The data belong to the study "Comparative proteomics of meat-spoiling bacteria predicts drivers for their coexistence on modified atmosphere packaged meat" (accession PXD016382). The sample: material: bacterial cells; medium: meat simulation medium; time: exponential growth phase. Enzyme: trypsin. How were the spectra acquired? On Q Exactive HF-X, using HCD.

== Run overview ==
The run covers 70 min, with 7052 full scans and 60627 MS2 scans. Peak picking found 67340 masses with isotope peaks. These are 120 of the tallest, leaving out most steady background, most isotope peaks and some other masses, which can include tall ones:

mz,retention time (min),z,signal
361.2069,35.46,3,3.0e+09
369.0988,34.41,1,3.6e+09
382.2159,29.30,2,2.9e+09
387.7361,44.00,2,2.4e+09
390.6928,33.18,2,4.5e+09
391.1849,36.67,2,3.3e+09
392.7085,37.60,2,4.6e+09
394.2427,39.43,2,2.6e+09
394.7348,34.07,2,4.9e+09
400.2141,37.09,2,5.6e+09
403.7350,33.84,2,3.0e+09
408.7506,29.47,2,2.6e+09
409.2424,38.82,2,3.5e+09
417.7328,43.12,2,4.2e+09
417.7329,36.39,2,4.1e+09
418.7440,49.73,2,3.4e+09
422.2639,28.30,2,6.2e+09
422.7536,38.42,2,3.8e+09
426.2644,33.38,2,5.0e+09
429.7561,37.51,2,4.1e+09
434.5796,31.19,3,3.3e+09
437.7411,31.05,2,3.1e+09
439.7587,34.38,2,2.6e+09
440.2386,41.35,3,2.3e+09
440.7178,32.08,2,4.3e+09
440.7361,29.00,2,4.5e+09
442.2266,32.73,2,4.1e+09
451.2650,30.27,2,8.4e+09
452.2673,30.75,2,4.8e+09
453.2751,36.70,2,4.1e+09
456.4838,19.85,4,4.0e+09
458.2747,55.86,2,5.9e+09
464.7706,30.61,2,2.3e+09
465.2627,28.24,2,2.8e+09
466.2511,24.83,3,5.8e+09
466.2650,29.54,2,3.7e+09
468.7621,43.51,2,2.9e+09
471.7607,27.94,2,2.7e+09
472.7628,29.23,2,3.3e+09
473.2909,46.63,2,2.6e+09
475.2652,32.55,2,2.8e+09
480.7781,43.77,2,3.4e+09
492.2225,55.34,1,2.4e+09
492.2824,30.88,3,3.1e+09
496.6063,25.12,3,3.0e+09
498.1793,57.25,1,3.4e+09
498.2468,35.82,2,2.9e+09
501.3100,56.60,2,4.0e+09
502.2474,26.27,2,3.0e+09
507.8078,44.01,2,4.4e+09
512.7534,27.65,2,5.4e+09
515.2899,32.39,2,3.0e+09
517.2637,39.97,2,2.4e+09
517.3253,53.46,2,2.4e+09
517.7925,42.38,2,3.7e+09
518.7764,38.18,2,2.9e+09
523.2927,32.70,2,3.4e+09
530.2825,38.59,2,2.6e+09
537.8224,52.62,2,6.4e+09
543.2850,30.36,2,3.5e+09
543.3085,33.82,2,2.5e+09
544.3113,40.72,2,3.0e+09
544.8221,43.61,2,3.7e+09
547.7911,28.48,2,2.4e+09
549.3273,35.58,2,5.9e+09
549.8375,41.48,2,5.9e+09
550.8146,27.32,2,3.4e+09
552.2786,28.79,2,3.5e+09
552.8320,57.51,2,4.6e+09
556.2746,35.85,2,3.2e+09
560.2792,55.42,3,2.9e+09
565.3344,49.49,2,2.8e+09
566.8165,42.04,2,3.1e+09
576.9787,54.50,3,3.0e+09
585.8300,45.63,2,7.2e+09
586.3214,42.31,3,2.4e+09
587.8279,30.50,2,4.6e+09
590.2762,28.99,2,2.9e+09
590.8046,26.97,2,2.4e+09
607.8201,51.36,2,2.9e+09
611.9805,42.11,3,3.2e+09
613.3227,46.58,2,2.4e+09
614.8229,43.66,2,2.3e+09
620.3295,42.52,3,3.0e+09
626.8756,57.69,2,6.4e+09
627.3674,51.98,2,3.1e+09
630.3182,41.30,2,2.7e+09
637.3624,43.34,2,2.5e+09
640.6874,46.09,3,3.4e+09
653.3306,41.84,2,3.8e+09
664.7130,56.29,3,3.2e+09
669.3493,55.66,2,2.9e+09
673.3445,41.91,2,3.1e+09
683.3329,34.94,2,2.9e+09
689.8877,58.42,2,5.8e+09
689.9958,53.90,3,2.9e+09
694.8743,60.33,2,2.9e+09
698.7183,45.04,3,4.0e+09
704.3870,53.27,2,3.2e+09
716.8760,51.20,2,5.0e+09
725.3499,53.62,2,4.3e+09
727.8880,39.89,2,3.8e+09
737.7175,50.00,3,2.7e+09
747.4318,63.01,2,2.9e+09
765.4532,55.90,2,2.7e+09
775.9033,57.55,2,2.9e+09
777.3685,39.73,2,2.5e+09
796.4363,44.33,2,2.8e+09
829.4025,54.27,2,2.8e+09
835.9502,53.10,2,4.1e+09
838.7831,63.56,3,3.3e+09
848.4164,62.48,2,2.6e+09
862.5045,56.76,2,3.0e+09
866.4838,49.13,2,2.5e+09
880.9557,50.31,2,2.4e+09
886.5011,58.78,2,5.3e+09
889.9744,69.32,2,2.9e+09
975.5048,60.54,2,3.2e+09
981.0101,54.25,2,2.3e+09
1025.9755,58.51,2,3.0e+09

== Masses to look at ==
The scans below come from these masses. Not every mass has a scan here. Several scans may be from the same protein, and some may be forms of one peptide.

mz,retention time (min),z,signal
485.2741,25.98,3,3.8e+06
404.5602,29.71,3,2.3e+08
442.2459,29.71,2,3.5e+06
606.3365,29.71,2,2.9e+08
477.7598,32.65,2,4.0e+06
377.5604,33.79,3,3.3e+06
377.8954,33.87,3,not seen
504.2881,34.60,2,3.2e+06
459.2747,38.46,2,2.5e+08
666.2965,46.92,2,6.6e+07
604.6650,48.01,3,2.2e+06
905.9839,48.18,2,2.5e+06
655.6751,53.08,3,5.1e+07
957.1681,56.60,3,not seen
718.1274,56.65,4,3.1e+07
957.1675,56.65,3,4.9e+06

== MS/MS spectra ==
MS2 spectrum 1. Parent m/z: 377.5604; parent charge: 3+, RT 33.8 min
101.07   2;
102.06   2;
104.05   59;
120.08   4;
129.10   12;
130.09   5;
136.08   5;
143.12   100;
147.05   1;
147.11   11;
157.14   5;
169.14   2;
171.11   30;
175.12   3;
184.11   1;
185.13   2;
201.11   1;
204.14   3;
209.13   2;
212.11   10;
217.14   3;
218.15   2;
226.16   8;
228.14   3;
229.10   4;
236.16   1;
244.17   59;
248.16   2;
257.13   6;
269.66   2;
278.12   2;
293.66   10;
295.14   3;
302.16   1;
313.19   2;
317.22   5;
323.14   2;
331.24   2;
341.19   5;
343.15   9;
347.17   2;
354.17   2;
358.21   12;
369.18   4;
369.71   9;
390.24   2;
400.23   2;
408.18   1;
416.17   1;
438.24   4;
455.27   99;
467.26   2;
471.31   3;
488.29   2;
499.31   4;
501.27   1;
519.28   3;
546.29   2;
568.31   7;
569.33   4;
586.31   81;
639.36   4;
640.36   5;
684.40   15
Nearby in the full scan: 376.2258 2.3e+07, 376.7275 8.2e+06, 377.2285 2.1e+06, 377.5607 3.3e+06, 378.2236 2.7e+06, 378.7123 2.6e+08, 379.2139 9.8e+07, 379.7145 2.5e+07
Annotated peaks: 147.11 -> y1 | 248.16 -> y2 | 390.24 -> y4 | 519.28 -> y5 | 400.23 -> b4 | 499.31 -> b5 | 129.10 -> y1-H2O | 130.09 -> y1-NH3 | 501.27 -> y5-H2O | 471.31 -> a5 | 102.06 -> immonium E
Peptide: GRVSVLEAATK
Estimated confidence: 0.90
From: Glutamine--fructose-6-phosphate aminotransferase [isomerizing] (glmS, A0AB35G0H0)

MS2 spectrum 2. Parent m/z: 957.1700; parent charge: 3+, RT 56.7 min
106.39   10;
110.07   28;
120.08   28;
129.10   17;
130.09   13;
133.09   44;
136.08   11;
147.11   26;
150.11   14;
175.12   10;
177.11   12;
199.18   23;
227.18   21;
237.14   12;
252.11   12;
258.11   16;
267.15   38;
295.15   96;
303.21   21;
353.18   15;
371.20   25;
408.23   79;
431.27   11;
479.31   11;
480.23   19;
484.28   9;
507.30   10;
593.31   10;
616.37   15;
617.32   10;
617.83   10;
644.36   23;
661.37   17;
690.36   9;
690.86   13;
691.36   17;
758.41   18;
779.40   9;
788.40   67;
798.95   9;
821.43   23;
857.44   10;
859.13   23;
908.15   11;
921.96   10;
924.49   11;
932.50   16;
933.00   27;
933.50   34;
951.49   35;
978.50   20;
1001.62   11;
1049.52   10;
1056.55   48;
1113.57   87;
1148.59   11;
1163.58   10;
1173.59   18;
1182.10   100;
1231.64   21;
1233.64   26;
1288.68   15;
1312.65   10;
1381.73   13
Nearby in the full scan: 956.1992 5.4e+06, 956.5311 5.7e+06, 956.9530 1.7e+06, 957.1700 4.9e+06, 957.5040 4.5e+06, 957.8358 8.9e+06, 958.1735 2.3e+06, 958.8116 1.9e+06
Annotated peaks: 147.11 -> y1 | 303.21 -> y3 | 431.27 -> y4 | 661.37 -> y11^2 | 857.44 -> y14^2 | 921.96 -> y15^2 | 978.50 -> y16^2 | 1056.55 -> y18^2 | 1113.57 -> y19^2 | 1182.10 -> y20^2 | 1231.64 -> y21^2 | 821.43 -> y21^3 | 859.13 -> y22^3 | 295.15 -> b2 | 408.23 -> b3 | 507.30 -> b4 | 644.36 -> b5 | 758.41 -> b6 | 1163.58 -> b19^2 | 1312.65 -> b22^2 | 129.10 -> y1-H2O | 130.09 -> y1-NH3 | 1173.59 -> y20-NH3^2 | 371.20 -> b6-NH3^2 | 267.15 -> a2 | 479.31 -> a4 | 616.37 -> a5 | 951.49 -> parent-NH3^3 | 237.14 -> int VH | 252.11 -> int HN | 110.07 -> immonium H | 120.08 -> immonium F | 136.08 -> immonium Y
Peptide: FFLVHNGVIENYDELRDTYLQGVK
Estimated confidence: 0.99
From: Glutamine--fructose-6-phosphate aminotransferase [isomerizing] (glmS, A0AB35G0H0)

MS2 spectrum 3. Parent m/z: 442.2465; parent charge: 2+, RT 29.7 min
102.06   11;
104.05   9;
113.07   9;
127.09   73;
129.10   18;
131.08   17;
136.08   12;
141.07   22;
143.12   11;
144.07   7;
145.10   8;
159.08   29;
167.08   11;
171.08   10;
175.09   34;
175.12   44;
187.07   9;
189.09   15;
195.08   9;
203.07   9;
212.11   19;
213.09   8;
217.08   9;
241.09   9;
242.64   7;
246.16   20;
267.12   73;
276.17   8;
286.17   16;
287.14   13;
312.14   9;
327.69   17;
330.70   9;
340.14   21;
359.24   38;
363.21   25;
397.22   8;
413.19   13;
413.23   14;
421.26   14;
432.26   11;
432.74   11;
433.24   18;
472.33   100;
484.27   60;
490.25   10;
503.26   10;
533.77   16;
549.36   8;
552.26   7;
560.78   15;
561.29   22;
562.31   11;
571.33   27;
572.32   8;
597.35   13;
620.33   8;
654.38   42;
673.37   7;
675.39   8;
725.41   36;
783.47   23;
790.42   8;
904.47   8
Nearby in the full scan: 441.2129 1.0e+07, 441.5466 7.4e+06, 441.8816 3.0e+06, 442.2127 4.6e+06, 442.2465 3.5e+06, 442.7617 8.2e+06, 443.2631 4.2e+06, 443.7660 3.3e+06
Annotated peaks: 175.12 -> y1 | 276.17 -> y2 | 413.23 -> y3 | 484.27 -> y4 | 242.64 -> y4^2 | 597.35 -> y5 | 654.38 -> y6 | 327.69 -> y6^2 | 725.41 -> y7 | 363.21 -> y7^2 | 159.08 -> b2 | 287.14 -> b4 | 141.07 -> b2-H2O | 212.11 -> b3-H2O | 131.08 -> a2 | 433.24 -> parent-H2O^2
Peptide: GTAGIAHTR
Estimated confidence: 0.99
From: Glutamine--fructose-6-phosphate aminotransferase [isomerizing] (glmS, A0AB35G0H0)

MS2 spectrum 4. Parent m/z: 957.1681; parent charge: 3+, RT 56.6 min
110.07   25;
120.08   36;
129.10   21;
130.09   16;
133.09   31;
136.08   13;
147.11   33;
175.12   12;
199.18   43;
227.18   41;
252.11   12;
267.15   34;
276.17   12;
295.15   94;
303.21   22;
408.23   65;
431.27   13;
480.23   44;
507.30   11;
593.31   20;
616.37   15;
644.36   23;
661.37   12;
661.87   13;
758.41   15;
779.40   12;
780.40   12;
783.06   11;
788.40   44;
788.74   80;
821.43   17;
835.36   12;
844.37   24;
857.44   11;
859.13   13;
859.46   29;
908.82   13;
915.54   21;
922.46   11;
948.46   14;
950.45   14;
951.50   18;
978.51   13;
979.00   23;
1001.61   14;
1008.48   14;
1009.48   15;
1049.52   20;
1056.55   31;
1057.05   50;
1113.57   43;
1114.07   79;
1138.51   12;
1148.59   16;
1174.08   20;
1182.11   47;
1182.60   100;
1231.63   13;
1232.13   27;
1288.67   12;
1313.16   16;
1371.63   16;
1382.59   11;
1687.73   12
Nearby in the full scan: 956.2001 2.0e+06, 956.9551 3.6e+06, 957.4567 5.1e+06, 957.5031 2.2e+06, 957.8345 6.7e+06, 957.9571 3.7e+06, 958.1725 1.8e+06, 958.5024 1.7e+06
The same precursor as scan 2 and at about the same time. Shared peaks include that scan's y14^2, y16^2, y18^2, y19^2, y20^2, y21^2, y21^3 and y22^3.
Annotated peaks: 147.11 -> y1 | 303.21 -> y3 | 431.27 -> y4 | 661.37 -> y11^2 | 857.44 -> y14^2 | 978.51 -> y16^2 | 1056.55 -> y18^2 | 1113.57 -> y19^2 | 1182.11 -> y20^2 | 1231.63 -> y21^2 | 821.43 -> y21^3 | 859.13 -> y22^3 | 295.15 -> b2 | 408.23 -> b3 | 507.30 -> b4 | 644.36 -> b5 | 758.41 -> b6 | 129.10 -> y1-H2O | 130.09 -> y1-NH3 | 267.15 -> a2 | 616.37 -> a5 | 951.50 -> parent-NH3^3 | 110.07 -> immonium H | 120.08 -> immonium F | 136.08 -> immonium Y | 661.87 -> y11^2 M+1 | 859.46 -> y22^3 M+1 | 1057.05 -> y18^2 M+1 | 1114.07 -> y19^2 M+1 | 1182.60 -> y20^2 M+1 | 1232.13 -> y21^2 M+1
Peptide: FFLVHNGVIENYDELRDTYLQGVK
Estimated confidence: 0.90
From: Glutamine--fructose-6-phosphate aminotransferase [isomerizing] (glmS, A0AB35G0H0)

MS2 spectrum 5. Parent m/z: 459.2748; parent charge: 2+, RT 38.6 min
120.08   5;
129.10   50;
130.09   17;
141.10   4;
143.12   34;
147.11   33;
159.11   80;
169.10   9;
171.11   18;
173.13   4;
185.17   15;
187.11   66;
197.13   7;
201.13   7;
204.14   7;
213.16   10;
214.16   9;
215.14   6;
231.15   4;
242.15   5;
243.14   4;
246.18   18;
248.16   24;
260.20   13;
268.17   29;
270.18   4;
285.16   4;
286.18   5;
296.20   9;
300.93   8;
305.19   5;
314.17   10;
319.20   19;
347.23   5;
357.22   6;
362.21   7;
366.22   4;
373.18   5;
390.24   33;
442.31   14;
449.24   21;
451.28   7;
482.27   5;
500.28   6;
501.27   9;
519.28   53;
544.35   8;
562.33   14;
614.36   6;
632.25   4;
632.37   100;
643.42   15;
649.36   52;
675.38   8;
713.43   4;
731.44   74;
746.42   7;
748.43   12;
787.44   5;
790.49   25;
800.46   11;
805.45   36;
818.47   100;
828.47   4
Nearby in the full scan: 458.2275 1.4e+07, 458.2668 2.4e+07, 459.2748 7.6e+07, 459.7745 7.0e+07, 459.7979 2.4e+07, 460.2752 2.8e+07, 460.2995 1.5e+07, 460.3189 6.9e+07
Against scan 1, the neutral mass is about 213.12 Da lighter. The peaks in common include scan 1's y1, y2, y4 and y5. Shifted by that mass: scan 1's b4 to 187.11 (b2 here), b5 to 286.18 (b3 here).
Annotated peaks: 147.11 -> y1 | 248.16 -> y2 | 319.20 -> y3 | 390.24 -> y4 | 519.28 -> y5 | 632.37 -> y6 | 731.44 -> y7 | 366.22 -> y7^2 | 818.47 -> y8 | 187.11 -> b2 | 286.18 -> b3 | 129.10 -> y1-H2O | 130.09 -> y1-NH3 | 501.27 -> y5-H2O | 614.36 -> y6-H2O | 713.43 -> y7-H2O | 357.22 -> y7-H2O^2 | 800.46 -> y8-H2O | 169.10 -> b2-H2O | 268.17 -> b3-H2O | 159.11 -> a2 | 185.17 -> int VL-CO | 213.16 -> int VL | 215.14 -> int LE-CO | 243.14 -> int LE | 314.17 -> int LEA | 373.18 -> int EAAT
Peptide: VSVLEAATK
Estimated confidence: 0.99
From: Glutamine--fructose-6-phosphate aminotransferase [isomerizing] (glmS, A0AB35G0H0)
Likely co-fragmented peptide: LGVSLSGTGK (2+, m/z 459.77): 171.11 -> b2 | 204.14 -> y2 | 270.18 -> b3 | 305.19 -> y3 | 362.21 -> y4 | 449.24 -> y5 | 562.33 -> y6 | 649.36 -> y7 | 748.43 -> y8 | 805.45 -> y9

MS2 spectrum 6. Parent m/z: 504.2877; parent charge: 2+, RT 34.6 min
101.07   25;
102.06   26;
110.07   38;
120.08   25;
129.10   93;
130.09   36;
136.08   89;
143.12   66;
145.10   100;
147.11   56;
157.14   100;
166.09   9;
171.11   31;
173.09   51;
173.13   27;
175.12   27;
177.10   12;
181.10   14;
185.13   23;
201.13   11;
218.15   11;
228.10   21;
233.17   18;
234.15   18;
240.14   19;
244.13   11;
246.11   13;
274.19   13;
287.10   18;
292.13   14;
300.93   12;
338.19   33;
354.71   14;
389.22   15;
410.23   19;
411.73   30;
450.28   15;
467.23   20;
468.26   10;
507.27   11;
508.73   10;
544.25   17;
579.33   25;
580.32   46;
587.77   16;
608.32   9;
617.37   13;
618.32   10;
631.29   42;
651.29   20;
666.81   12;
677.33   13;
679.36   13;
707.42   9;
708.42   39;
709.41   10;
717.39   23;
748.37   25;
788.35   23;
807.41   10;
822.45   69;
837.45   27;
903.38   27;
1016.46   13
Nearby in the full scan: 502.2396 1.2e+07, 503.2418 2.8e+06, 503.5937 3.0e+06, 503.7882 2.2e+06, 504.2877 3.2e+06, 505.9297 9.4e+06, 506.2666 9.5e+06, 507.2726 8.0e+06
Annotated peaks: 175.12 -> y1 | 338.19 -> y2 | 467.23 -> y3 | 580.32 -> y4 | 708.42 -> y5 | 354.71 -> y5^2 | 837.45 -> y6 | 171.11 -> b2 | 410.23 -> y6-H2O^2 | 143.12 -> a2 | 102.06 -> immonium E | 136.08 -> immonium Y
Peptide: GLEKLEYR
Estimated confidence: 0.98
From: Glutamine--fructose-6-phosphate aminotransferase [isomerizing] (glmS, A0AB35G0H0)

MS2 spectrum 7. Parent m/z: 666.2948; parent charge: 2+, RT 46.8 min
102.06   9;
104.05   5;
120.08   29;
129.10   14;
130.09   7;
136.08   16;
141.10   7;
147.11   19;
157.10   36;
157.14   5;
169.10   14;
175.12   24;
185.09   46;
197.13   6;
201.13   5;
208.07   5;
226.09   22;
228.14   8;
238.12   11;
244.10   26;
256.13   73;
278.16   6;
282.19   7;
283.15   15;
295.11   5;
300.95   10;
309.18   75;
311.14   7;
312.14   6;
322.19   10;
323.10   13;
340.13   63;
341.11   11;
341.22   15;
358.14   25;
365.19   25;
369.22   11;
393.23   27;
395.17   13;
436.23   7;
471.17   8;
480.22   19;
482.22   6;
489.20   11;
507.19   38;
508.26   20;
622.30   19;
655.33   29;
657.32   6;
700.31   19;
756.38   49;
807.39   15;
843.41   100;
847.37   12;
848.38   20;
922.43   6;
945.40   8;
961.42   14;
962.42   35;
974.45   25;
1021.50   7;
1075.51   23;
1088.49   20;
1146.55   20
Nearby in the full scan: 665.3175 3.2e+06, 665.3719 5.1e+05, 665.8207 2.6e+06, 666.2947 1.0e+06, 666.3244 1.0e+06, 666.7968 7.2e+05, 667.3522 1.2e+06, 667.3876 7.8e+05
Annotated peaks: 175.12 -> y1 | 322.19 -> y2 | 393.23 -> y3 | 508.26 -> y4 | 655.33 -> y5 | 756.38 -> y6 | 843.41 -> y7 | 974.45 -> y8 | 1088.49 -> y9 | 244.10 -> b2 | 358.14 -> b3 | 226.09 -> b2-H2O | 340.13 -> b3-H2O | 341.11 -> b3-NH3 | 471.17 -> b4-H2O | 102.06 -> a1 | 104.05 -> immonium M | 120.08 -> immonium F
Peptide: ENNMSTFDAFR
Estimated confidence: 0.99
From: Glutamine--fructose-6-phosphate aminotransferase [isomerizing] (glmS, A0AB35G0H0)

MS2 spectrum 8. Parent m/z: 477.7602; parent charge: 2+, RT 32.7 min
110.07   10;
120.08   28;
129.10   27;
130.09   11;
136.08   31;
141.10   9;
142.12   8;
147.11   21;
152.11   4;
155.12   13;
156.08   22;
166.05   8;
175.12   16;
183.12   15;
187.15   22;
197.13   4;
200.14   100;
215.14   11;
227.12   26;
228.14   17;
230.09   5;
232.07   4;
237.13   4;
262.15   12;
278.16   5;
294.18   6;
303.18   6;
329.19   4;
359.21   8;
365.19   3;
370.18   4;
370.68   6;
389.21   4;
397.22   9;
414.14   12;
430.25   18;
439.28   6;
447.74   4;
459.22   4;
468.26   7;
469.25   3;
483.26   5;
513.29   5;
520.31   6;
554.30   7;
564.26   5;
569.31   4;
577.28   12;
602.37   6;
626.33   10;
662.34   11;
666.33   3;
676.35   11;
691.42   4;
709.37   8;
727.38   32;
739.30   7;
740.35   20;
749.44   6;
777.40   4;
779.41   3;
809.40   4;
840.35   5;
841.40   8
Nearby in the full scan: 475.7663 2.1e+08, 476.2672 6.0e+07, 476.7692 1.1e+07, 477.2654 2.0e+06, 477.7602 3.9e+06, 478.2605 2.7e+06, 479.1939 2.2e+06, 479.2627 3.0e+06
Annotated peaks: 156.08 -> y1 | 227.12 -> y2 | 397.22 -> y4 | 468.26 -> y5 | 569.31 -> y6 | 626.33 -> y7 | 727.38 -> y8 | 228.14 -> b2 | 329.19 -> b3 | 709.37 -> y8-H2O | 200.14 -> a2 | 469.25 -> parent-NH3^2 | 110.07 -> immonium H
Peptide: NITGTAGIAH
Estimated confidence: 0.99
From: Glutamine--fructose-6-phosphate aminotransferase [isomerizing] (glmS, A0AB35G0H0)

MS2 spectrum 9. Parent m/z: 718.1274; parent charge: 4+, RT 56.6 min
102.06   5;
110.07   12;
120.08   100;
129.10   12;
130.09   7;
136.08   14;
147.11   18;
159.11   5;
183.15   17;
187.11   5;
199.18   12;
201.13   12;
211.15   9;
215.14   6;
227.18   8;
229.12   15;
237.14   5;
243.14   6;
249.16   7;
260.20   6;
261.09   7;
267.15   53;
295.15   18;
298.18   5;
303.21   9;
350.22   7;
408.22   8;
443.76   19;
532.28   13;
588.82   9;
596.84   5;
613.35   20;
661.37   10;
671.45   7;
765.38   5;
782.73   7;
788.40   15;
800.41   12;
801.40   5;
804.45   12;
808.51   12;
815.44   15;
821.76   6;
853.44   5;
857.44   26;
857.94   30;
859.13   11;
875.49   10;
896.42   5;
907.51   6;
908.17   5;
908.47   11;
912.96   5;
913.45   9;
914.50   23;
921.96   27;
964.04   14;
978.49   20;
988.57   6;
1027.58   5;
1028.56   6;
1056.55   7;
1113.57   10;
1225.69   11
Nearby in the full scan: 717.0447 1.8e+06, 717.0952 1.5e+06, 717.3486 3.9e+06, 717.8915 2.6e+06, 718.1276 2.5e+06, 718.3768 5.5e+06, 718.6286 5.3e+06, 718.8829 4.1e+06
Same neutral mass as scan 4, in a different charge state and at about the same time. Recurring here: that scan's y1, y3, y11^2, y14^2, y16^2, y18^2, y19^2 and y22^3.
Annotated peaks: 147.11 -> y1 | 303.21 -> y3 | 596.84 -> y10^2 | 661.37 -> y11^2 | 800.41 -> y13^2 | 857.44 -> y14^2 | 921.96 -> y15^2 | 978.49 -> y16^2 | 1056.55 -> y18^2 | 1113.57 -> y19^2 | 788.40 -> y20^3 | 859.13 -> y22^3 | 295.15 -> b2 | 408.22 -> b7^2 | 914.50 -> b8 | 1027.58 -> b9 | 908.47 -> b23^3 | 129.10 -> y1-H2O | 130.09 -> y1-NH3 | 912.96 -> y15-H2O^2 | 913.45 -> y15-NH3^2 | 267.15 -> a2 | 215.14 -> int IE-CO | 237.14 -> int VH | 243.14 -> int IE | 350.22 -> int LVH | 102.06 -> immonium E | 110.07 -> immonium H | 120.08 -> immonium F | 136.08 -> immonium Y | 857.94 -> y14^2 M+1
Peptide: FFLVHNGVIENYDELRDTYLQGVK
Estimated confidence: 0.99
From: Glutamine--fructose-6-phosphate aminotransferase [isomerizing] (glmS, A0AB35G0H0)

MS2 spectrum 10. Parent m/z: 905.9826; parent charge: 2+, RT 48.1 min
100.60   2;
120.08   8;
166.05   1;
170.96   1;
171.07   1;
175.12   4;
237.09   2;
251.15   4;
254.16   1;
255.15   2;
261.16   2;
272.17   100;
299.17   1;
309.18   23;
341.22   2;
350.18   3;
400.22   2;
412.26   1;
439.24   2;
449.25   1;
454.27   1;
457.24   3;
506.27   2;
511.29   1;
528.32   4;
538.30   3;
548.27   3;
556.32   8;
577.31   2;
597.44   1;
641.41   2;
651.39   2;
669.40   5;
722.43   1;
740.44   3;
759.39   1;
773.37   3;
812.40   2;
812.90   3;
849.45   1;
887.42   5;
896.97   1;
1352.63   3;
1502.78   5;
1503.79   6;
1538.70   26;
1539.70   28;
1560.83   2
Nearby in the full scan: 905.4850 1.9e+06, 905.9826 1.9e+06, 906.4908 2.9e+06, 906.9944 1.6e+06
Annotated peaks: none
Peptide: unknown

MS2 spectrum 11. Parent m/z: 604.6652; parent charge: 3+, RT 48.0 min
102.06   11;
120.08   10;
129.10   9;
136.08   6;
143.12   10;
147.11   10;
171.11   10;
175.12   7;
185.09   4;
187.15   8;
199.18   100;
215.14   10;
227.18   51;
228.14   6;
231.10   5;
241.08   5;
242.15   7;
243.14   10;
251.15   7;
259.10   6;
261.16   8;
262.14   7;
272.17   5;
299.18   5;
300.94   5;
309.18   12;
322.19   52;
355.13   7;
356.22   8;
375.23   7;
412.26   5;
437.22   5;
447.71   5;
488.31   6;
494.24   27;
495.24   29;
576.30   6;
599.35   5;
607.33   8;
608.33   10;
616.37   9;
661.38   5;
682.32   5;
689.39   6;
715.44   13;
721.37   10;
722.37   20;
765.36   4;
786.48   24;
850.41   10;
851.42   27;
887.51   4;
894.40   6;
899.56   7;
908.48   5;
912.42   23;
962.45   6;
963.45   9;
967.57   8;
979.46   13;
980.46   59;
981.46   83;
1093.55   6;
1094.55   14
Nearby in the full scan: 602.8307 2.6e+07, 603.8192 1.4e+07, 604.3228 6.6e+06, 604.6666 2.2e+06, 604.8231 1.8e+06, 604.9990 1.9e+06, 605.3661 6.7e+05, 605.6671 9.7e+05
Annotated peaks: 147.11 -> y1 | 262.14 -> y2 | 375.23 -> y3 | 488.31 -> y4 | 616.37 -> y5 | 715.44 -> y6 | 786.48 -> y7 | 899.56 -> y8 | 251.15 -> b2 | 682.32 -> b6 | 912.42 -> b8 | 129.10 -> y1-H2O | 599.35 -> y5-NH3 | 765.36 -> b7-H2O | 894.40 -> b8-H2O | 447.71 -> b8-H2O^2 | 102.06 -> immonium E
Peptide: LHSQTDTEIAVQLIDK picked at isotope +1
Estimated confidence: 0.99
From: Glutamine--fructose-6-phosphate aminotransferase [isomerizing] (glmS, A0AB35G0H0)

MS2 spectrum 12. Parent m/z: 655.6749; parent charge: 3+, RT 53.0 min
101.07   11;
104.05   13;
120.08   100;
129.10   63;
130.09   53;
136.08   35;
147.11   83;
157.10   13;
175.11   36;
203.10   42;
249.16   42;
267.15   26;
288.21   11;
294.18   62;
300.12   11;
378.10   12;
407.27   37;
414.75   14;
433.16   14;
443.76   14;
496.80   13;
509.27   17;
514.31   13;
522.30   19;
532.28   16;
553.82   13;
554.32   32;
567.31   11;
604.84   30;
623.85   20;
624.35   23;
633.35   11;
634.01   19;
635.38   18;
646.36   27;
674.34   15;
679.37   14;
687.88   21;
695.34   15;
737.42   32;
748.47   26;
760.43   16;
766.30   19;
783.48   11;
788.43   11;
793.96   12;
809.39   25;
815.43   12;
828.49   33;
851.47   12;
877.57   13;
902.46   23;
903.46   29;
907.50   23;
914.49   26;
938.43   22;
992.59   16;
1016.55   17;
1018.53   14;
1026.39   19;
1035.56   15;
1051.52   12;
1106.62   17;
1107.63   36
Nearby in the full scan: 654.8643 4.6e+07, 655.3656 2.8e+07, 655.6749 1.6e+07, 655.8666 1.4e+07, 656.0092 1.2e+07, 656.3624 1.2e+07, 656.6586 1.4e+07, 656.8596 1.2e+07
Annotated peaks: 288.21 -> y2 | 532.28 -> y4 | 695.34 -> y5 | 809.39 -> y6 | 938.43 -> y7 | 1051.52 -> y8 | 815.43 -> b7 | 914.49 -> b8 | 267.15 -> a2 | 120.08 -> immonium F | 136.08 -> immonium Y
Peptide: FFLVHNGVIENYDELR
Estimated confidence: 0.90
From: Glutamine--fructose-6-phosphate aminotransferase [isomerizing] (glmS, A0AB35G0H0)
Likely co-fragmented peptide: TTDDKLIDIFK (2+, m/z 654.86): 147.11 -> y1 | 203.10 -> b2 | 294.18 -> y2 | 407.27 -> y3 | 433.16 -> b4 | 522.30 -> y4 | 635.38 -> y5 | 674.34 -> b6 | 748.47 -> y6 | 902.46 -> b8 | 1106.62 -> y9

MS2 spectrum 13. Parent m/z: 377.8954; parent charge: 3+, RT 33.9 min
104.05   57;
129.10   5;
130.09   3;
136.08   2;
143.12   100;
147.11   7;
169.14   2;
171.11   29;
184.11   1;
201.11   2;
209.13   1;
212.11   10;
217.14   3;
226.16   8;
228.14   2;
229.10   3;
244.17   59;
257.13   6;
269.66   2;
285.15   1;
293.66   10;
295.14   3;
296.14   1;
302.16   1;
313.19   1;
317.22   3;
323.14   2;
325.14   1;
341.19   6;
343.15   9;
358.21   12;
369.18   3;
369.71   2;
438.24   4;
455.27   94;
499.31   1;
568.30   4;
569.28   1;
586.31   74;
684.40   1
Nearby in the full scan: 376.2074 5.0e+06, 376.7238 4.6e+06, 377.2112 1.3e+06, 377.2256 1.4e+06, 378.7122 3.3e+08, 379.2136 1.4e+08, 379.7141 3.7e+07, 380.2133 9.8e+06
Annotated peaks: none
Peptide: not identified

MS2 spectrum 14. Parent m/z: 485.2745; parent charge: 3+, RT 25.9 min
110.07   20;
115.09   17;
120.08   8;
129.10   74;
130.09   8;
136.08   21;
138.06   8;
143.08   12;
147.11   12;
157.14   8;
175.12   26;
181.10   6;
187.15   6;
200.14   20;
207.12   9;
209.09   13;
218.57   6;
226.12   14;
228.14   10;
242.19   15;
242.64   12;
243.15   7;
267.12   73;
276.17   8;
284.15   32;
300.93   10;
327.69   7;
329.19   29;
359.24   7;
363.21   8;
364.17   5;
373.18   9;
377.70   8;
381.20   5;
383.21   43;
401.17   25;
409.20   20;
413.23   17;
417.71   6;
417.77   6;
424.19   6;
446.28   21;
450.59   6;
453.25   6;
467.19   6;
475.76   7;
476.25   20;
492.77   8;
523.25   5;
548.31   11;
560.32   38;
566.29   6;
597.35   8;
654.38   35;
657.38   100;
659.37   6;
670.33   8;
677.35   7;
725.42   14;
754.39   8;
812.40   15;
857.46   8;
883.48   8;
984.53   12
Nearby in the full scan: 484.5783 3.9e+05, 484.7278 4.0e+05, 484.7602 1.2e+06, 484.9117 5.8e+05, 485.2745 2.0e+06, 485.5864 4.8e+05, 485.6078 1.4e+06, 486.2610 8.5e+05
Against scan 3, the neutral mass is about 570.32 Da heavier. The peaks in common include scan 3's y2, y3, y4^2, y5, y6, y6^2, y7 and y7^2. Shifted by that mass: scan 3's b4 to 857.46 (b9 here).
Annotated peaks: 175.12 -> y1 | 276.17 -> y2 | 413.23 -> y3 | 207.12 -> y3^2 | 242.64 -> y4^2 | 597.35 -> y5 | 654.38 -> y6 | 327.69 -> y6^2 | 725.42 -> y7 | 363.21 -> y7^2 | 883.48 -> y9 | 984.53 -> y10 | 492.77 -> y10^2 | 243.15 -> b2 | 857.46 -> b9 | 226.12 -> b2-NH3 | 453.25 -> b4-NH3 | 110.07 -> immonium H
Peptide: NKNITGTAGIAHTR
Estimated confidence: 0.99
From: Glutamine--fructose-6-phosphate aminotransferase [isomerizing] (glmS, A0AB35G0H0)

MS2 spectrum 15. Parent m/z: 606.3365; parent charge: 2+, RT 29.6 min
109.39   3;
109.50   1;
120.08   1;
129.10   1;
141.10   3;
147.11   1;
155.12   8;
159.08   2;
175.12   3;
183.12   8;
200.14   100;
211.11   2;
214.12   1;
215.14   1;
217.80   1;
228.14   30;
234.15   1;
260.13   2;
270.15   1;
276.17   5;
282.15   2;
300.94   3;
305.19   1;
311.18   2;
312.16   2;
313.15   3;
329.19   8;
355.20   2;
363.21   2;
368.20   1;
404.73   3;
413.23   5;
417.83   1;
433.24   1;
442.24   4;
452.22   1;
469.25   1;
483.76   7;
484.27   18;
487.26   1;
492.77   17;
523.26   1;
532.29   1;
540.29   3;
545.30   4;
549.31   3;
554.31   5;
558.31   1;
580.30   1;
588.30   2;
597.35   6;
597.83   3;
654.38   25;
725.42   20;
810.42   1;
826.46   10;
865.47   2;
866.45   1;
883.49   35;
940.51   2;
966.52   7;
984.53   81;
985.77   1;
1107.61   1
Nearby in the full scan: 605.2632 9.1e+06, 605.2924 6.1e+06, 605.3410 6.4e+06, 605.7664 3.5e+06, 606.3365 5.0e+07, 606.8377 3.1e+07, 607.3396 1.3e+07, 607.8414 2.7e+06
Against scan 14, this peptide measures about 242.14 Da lighter. Recurring here: scan 14's y2, y3, y6, y7, y7^2, y9, y10 and y10^2.
Annotated peaks: 175.12 -> y1 | 276.17 -> y2 | 413.23 -> y3 | 484.27 -> y4 | 654.38 -> y6 | 725.42 -> y7 | 363.21 -> y7^2 | 826.46 -> y8 | 883.49 -> y9 | 442.24 -> y9^2 | 984.53 -> y10 | 492.77 -> y10^2 | 549.31 -> y11^2 | 228.14 -> b2 | 329.19 -> b3 | 487.26 -> b5 | 404.73 -> y8-H2O^2 | 865.47 -> y9-H2O | 866.45 -> y9-NH3 | 433.24 -> y9-H2O^2 | 966.52 -> y10-H2O | 483.76 -> y10-H2O^2 | 211.11 -> b2-NH3 | 311.18 -> b3-H2O | 312.16 -> b3-NH3 | 368.20 -> b4-H2O | 469.25 -> b5-H2O | 200.14 -> a2 | 597.83 -> parent-NH3^2 | 159.08 -> int TG | 215.14 -> int IT | 260.13 -> int TGT
Peptide: NITGTAGIAHTR
Estimated confidence: 0.99
From: Glutamine--fructose-6-phosphate aminotransferase [isomerizing] (glmS, A0AB35G0H0)

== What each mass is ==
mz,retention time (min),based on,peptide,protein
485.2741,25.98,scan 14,NKNITGTAGIAHTR,glmS
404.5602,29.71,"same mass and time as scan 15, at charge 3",NITGTAGIAHTR,glmS
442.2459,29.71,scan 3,GTAGIAHTR,glmS
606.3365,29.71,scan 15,NITGTAGIAHTR,glmS
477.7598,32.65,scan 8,NITGTAGIAH,glmS
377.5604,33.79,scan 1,GRVSVLEAATK,glmS
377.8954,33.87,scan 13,unassigned,-
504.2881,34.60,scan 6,GLEKLEYR,glmS
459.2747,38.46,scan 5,VSVLEAATK,glmS
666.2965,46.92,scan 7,ENNMSTFDAFR,glmS
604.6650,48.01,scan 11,LHSQTDTEIAVQLIDK picked at isotope +1,glmS
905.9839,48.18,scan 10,unassigned,-
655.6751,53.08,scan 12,FFLVHNGVIENYDELR,glmS
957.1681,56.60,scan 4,FFLVHNGVIENYDELRDTYLQGVK,glmS
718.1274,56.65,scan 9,FFLVHNGVIENYDELRDTYLQGVK,glmS
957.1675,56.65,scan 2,FFLVHNGVIENYDELRDTYLQGVK,glmS

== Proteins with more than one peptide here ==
- Scans 1, 2, 3, 4, 5, 6, 7, 8, 9, 11, 12, 14 and 15: 11 peptides of Glutamine--fructose-6-phosphate aminotransferase [isomerizing] (glmS, A0AB35G0H0). These scans cover residues 20-27, 50-74, 96-135 and 139-149 of its 601 residues.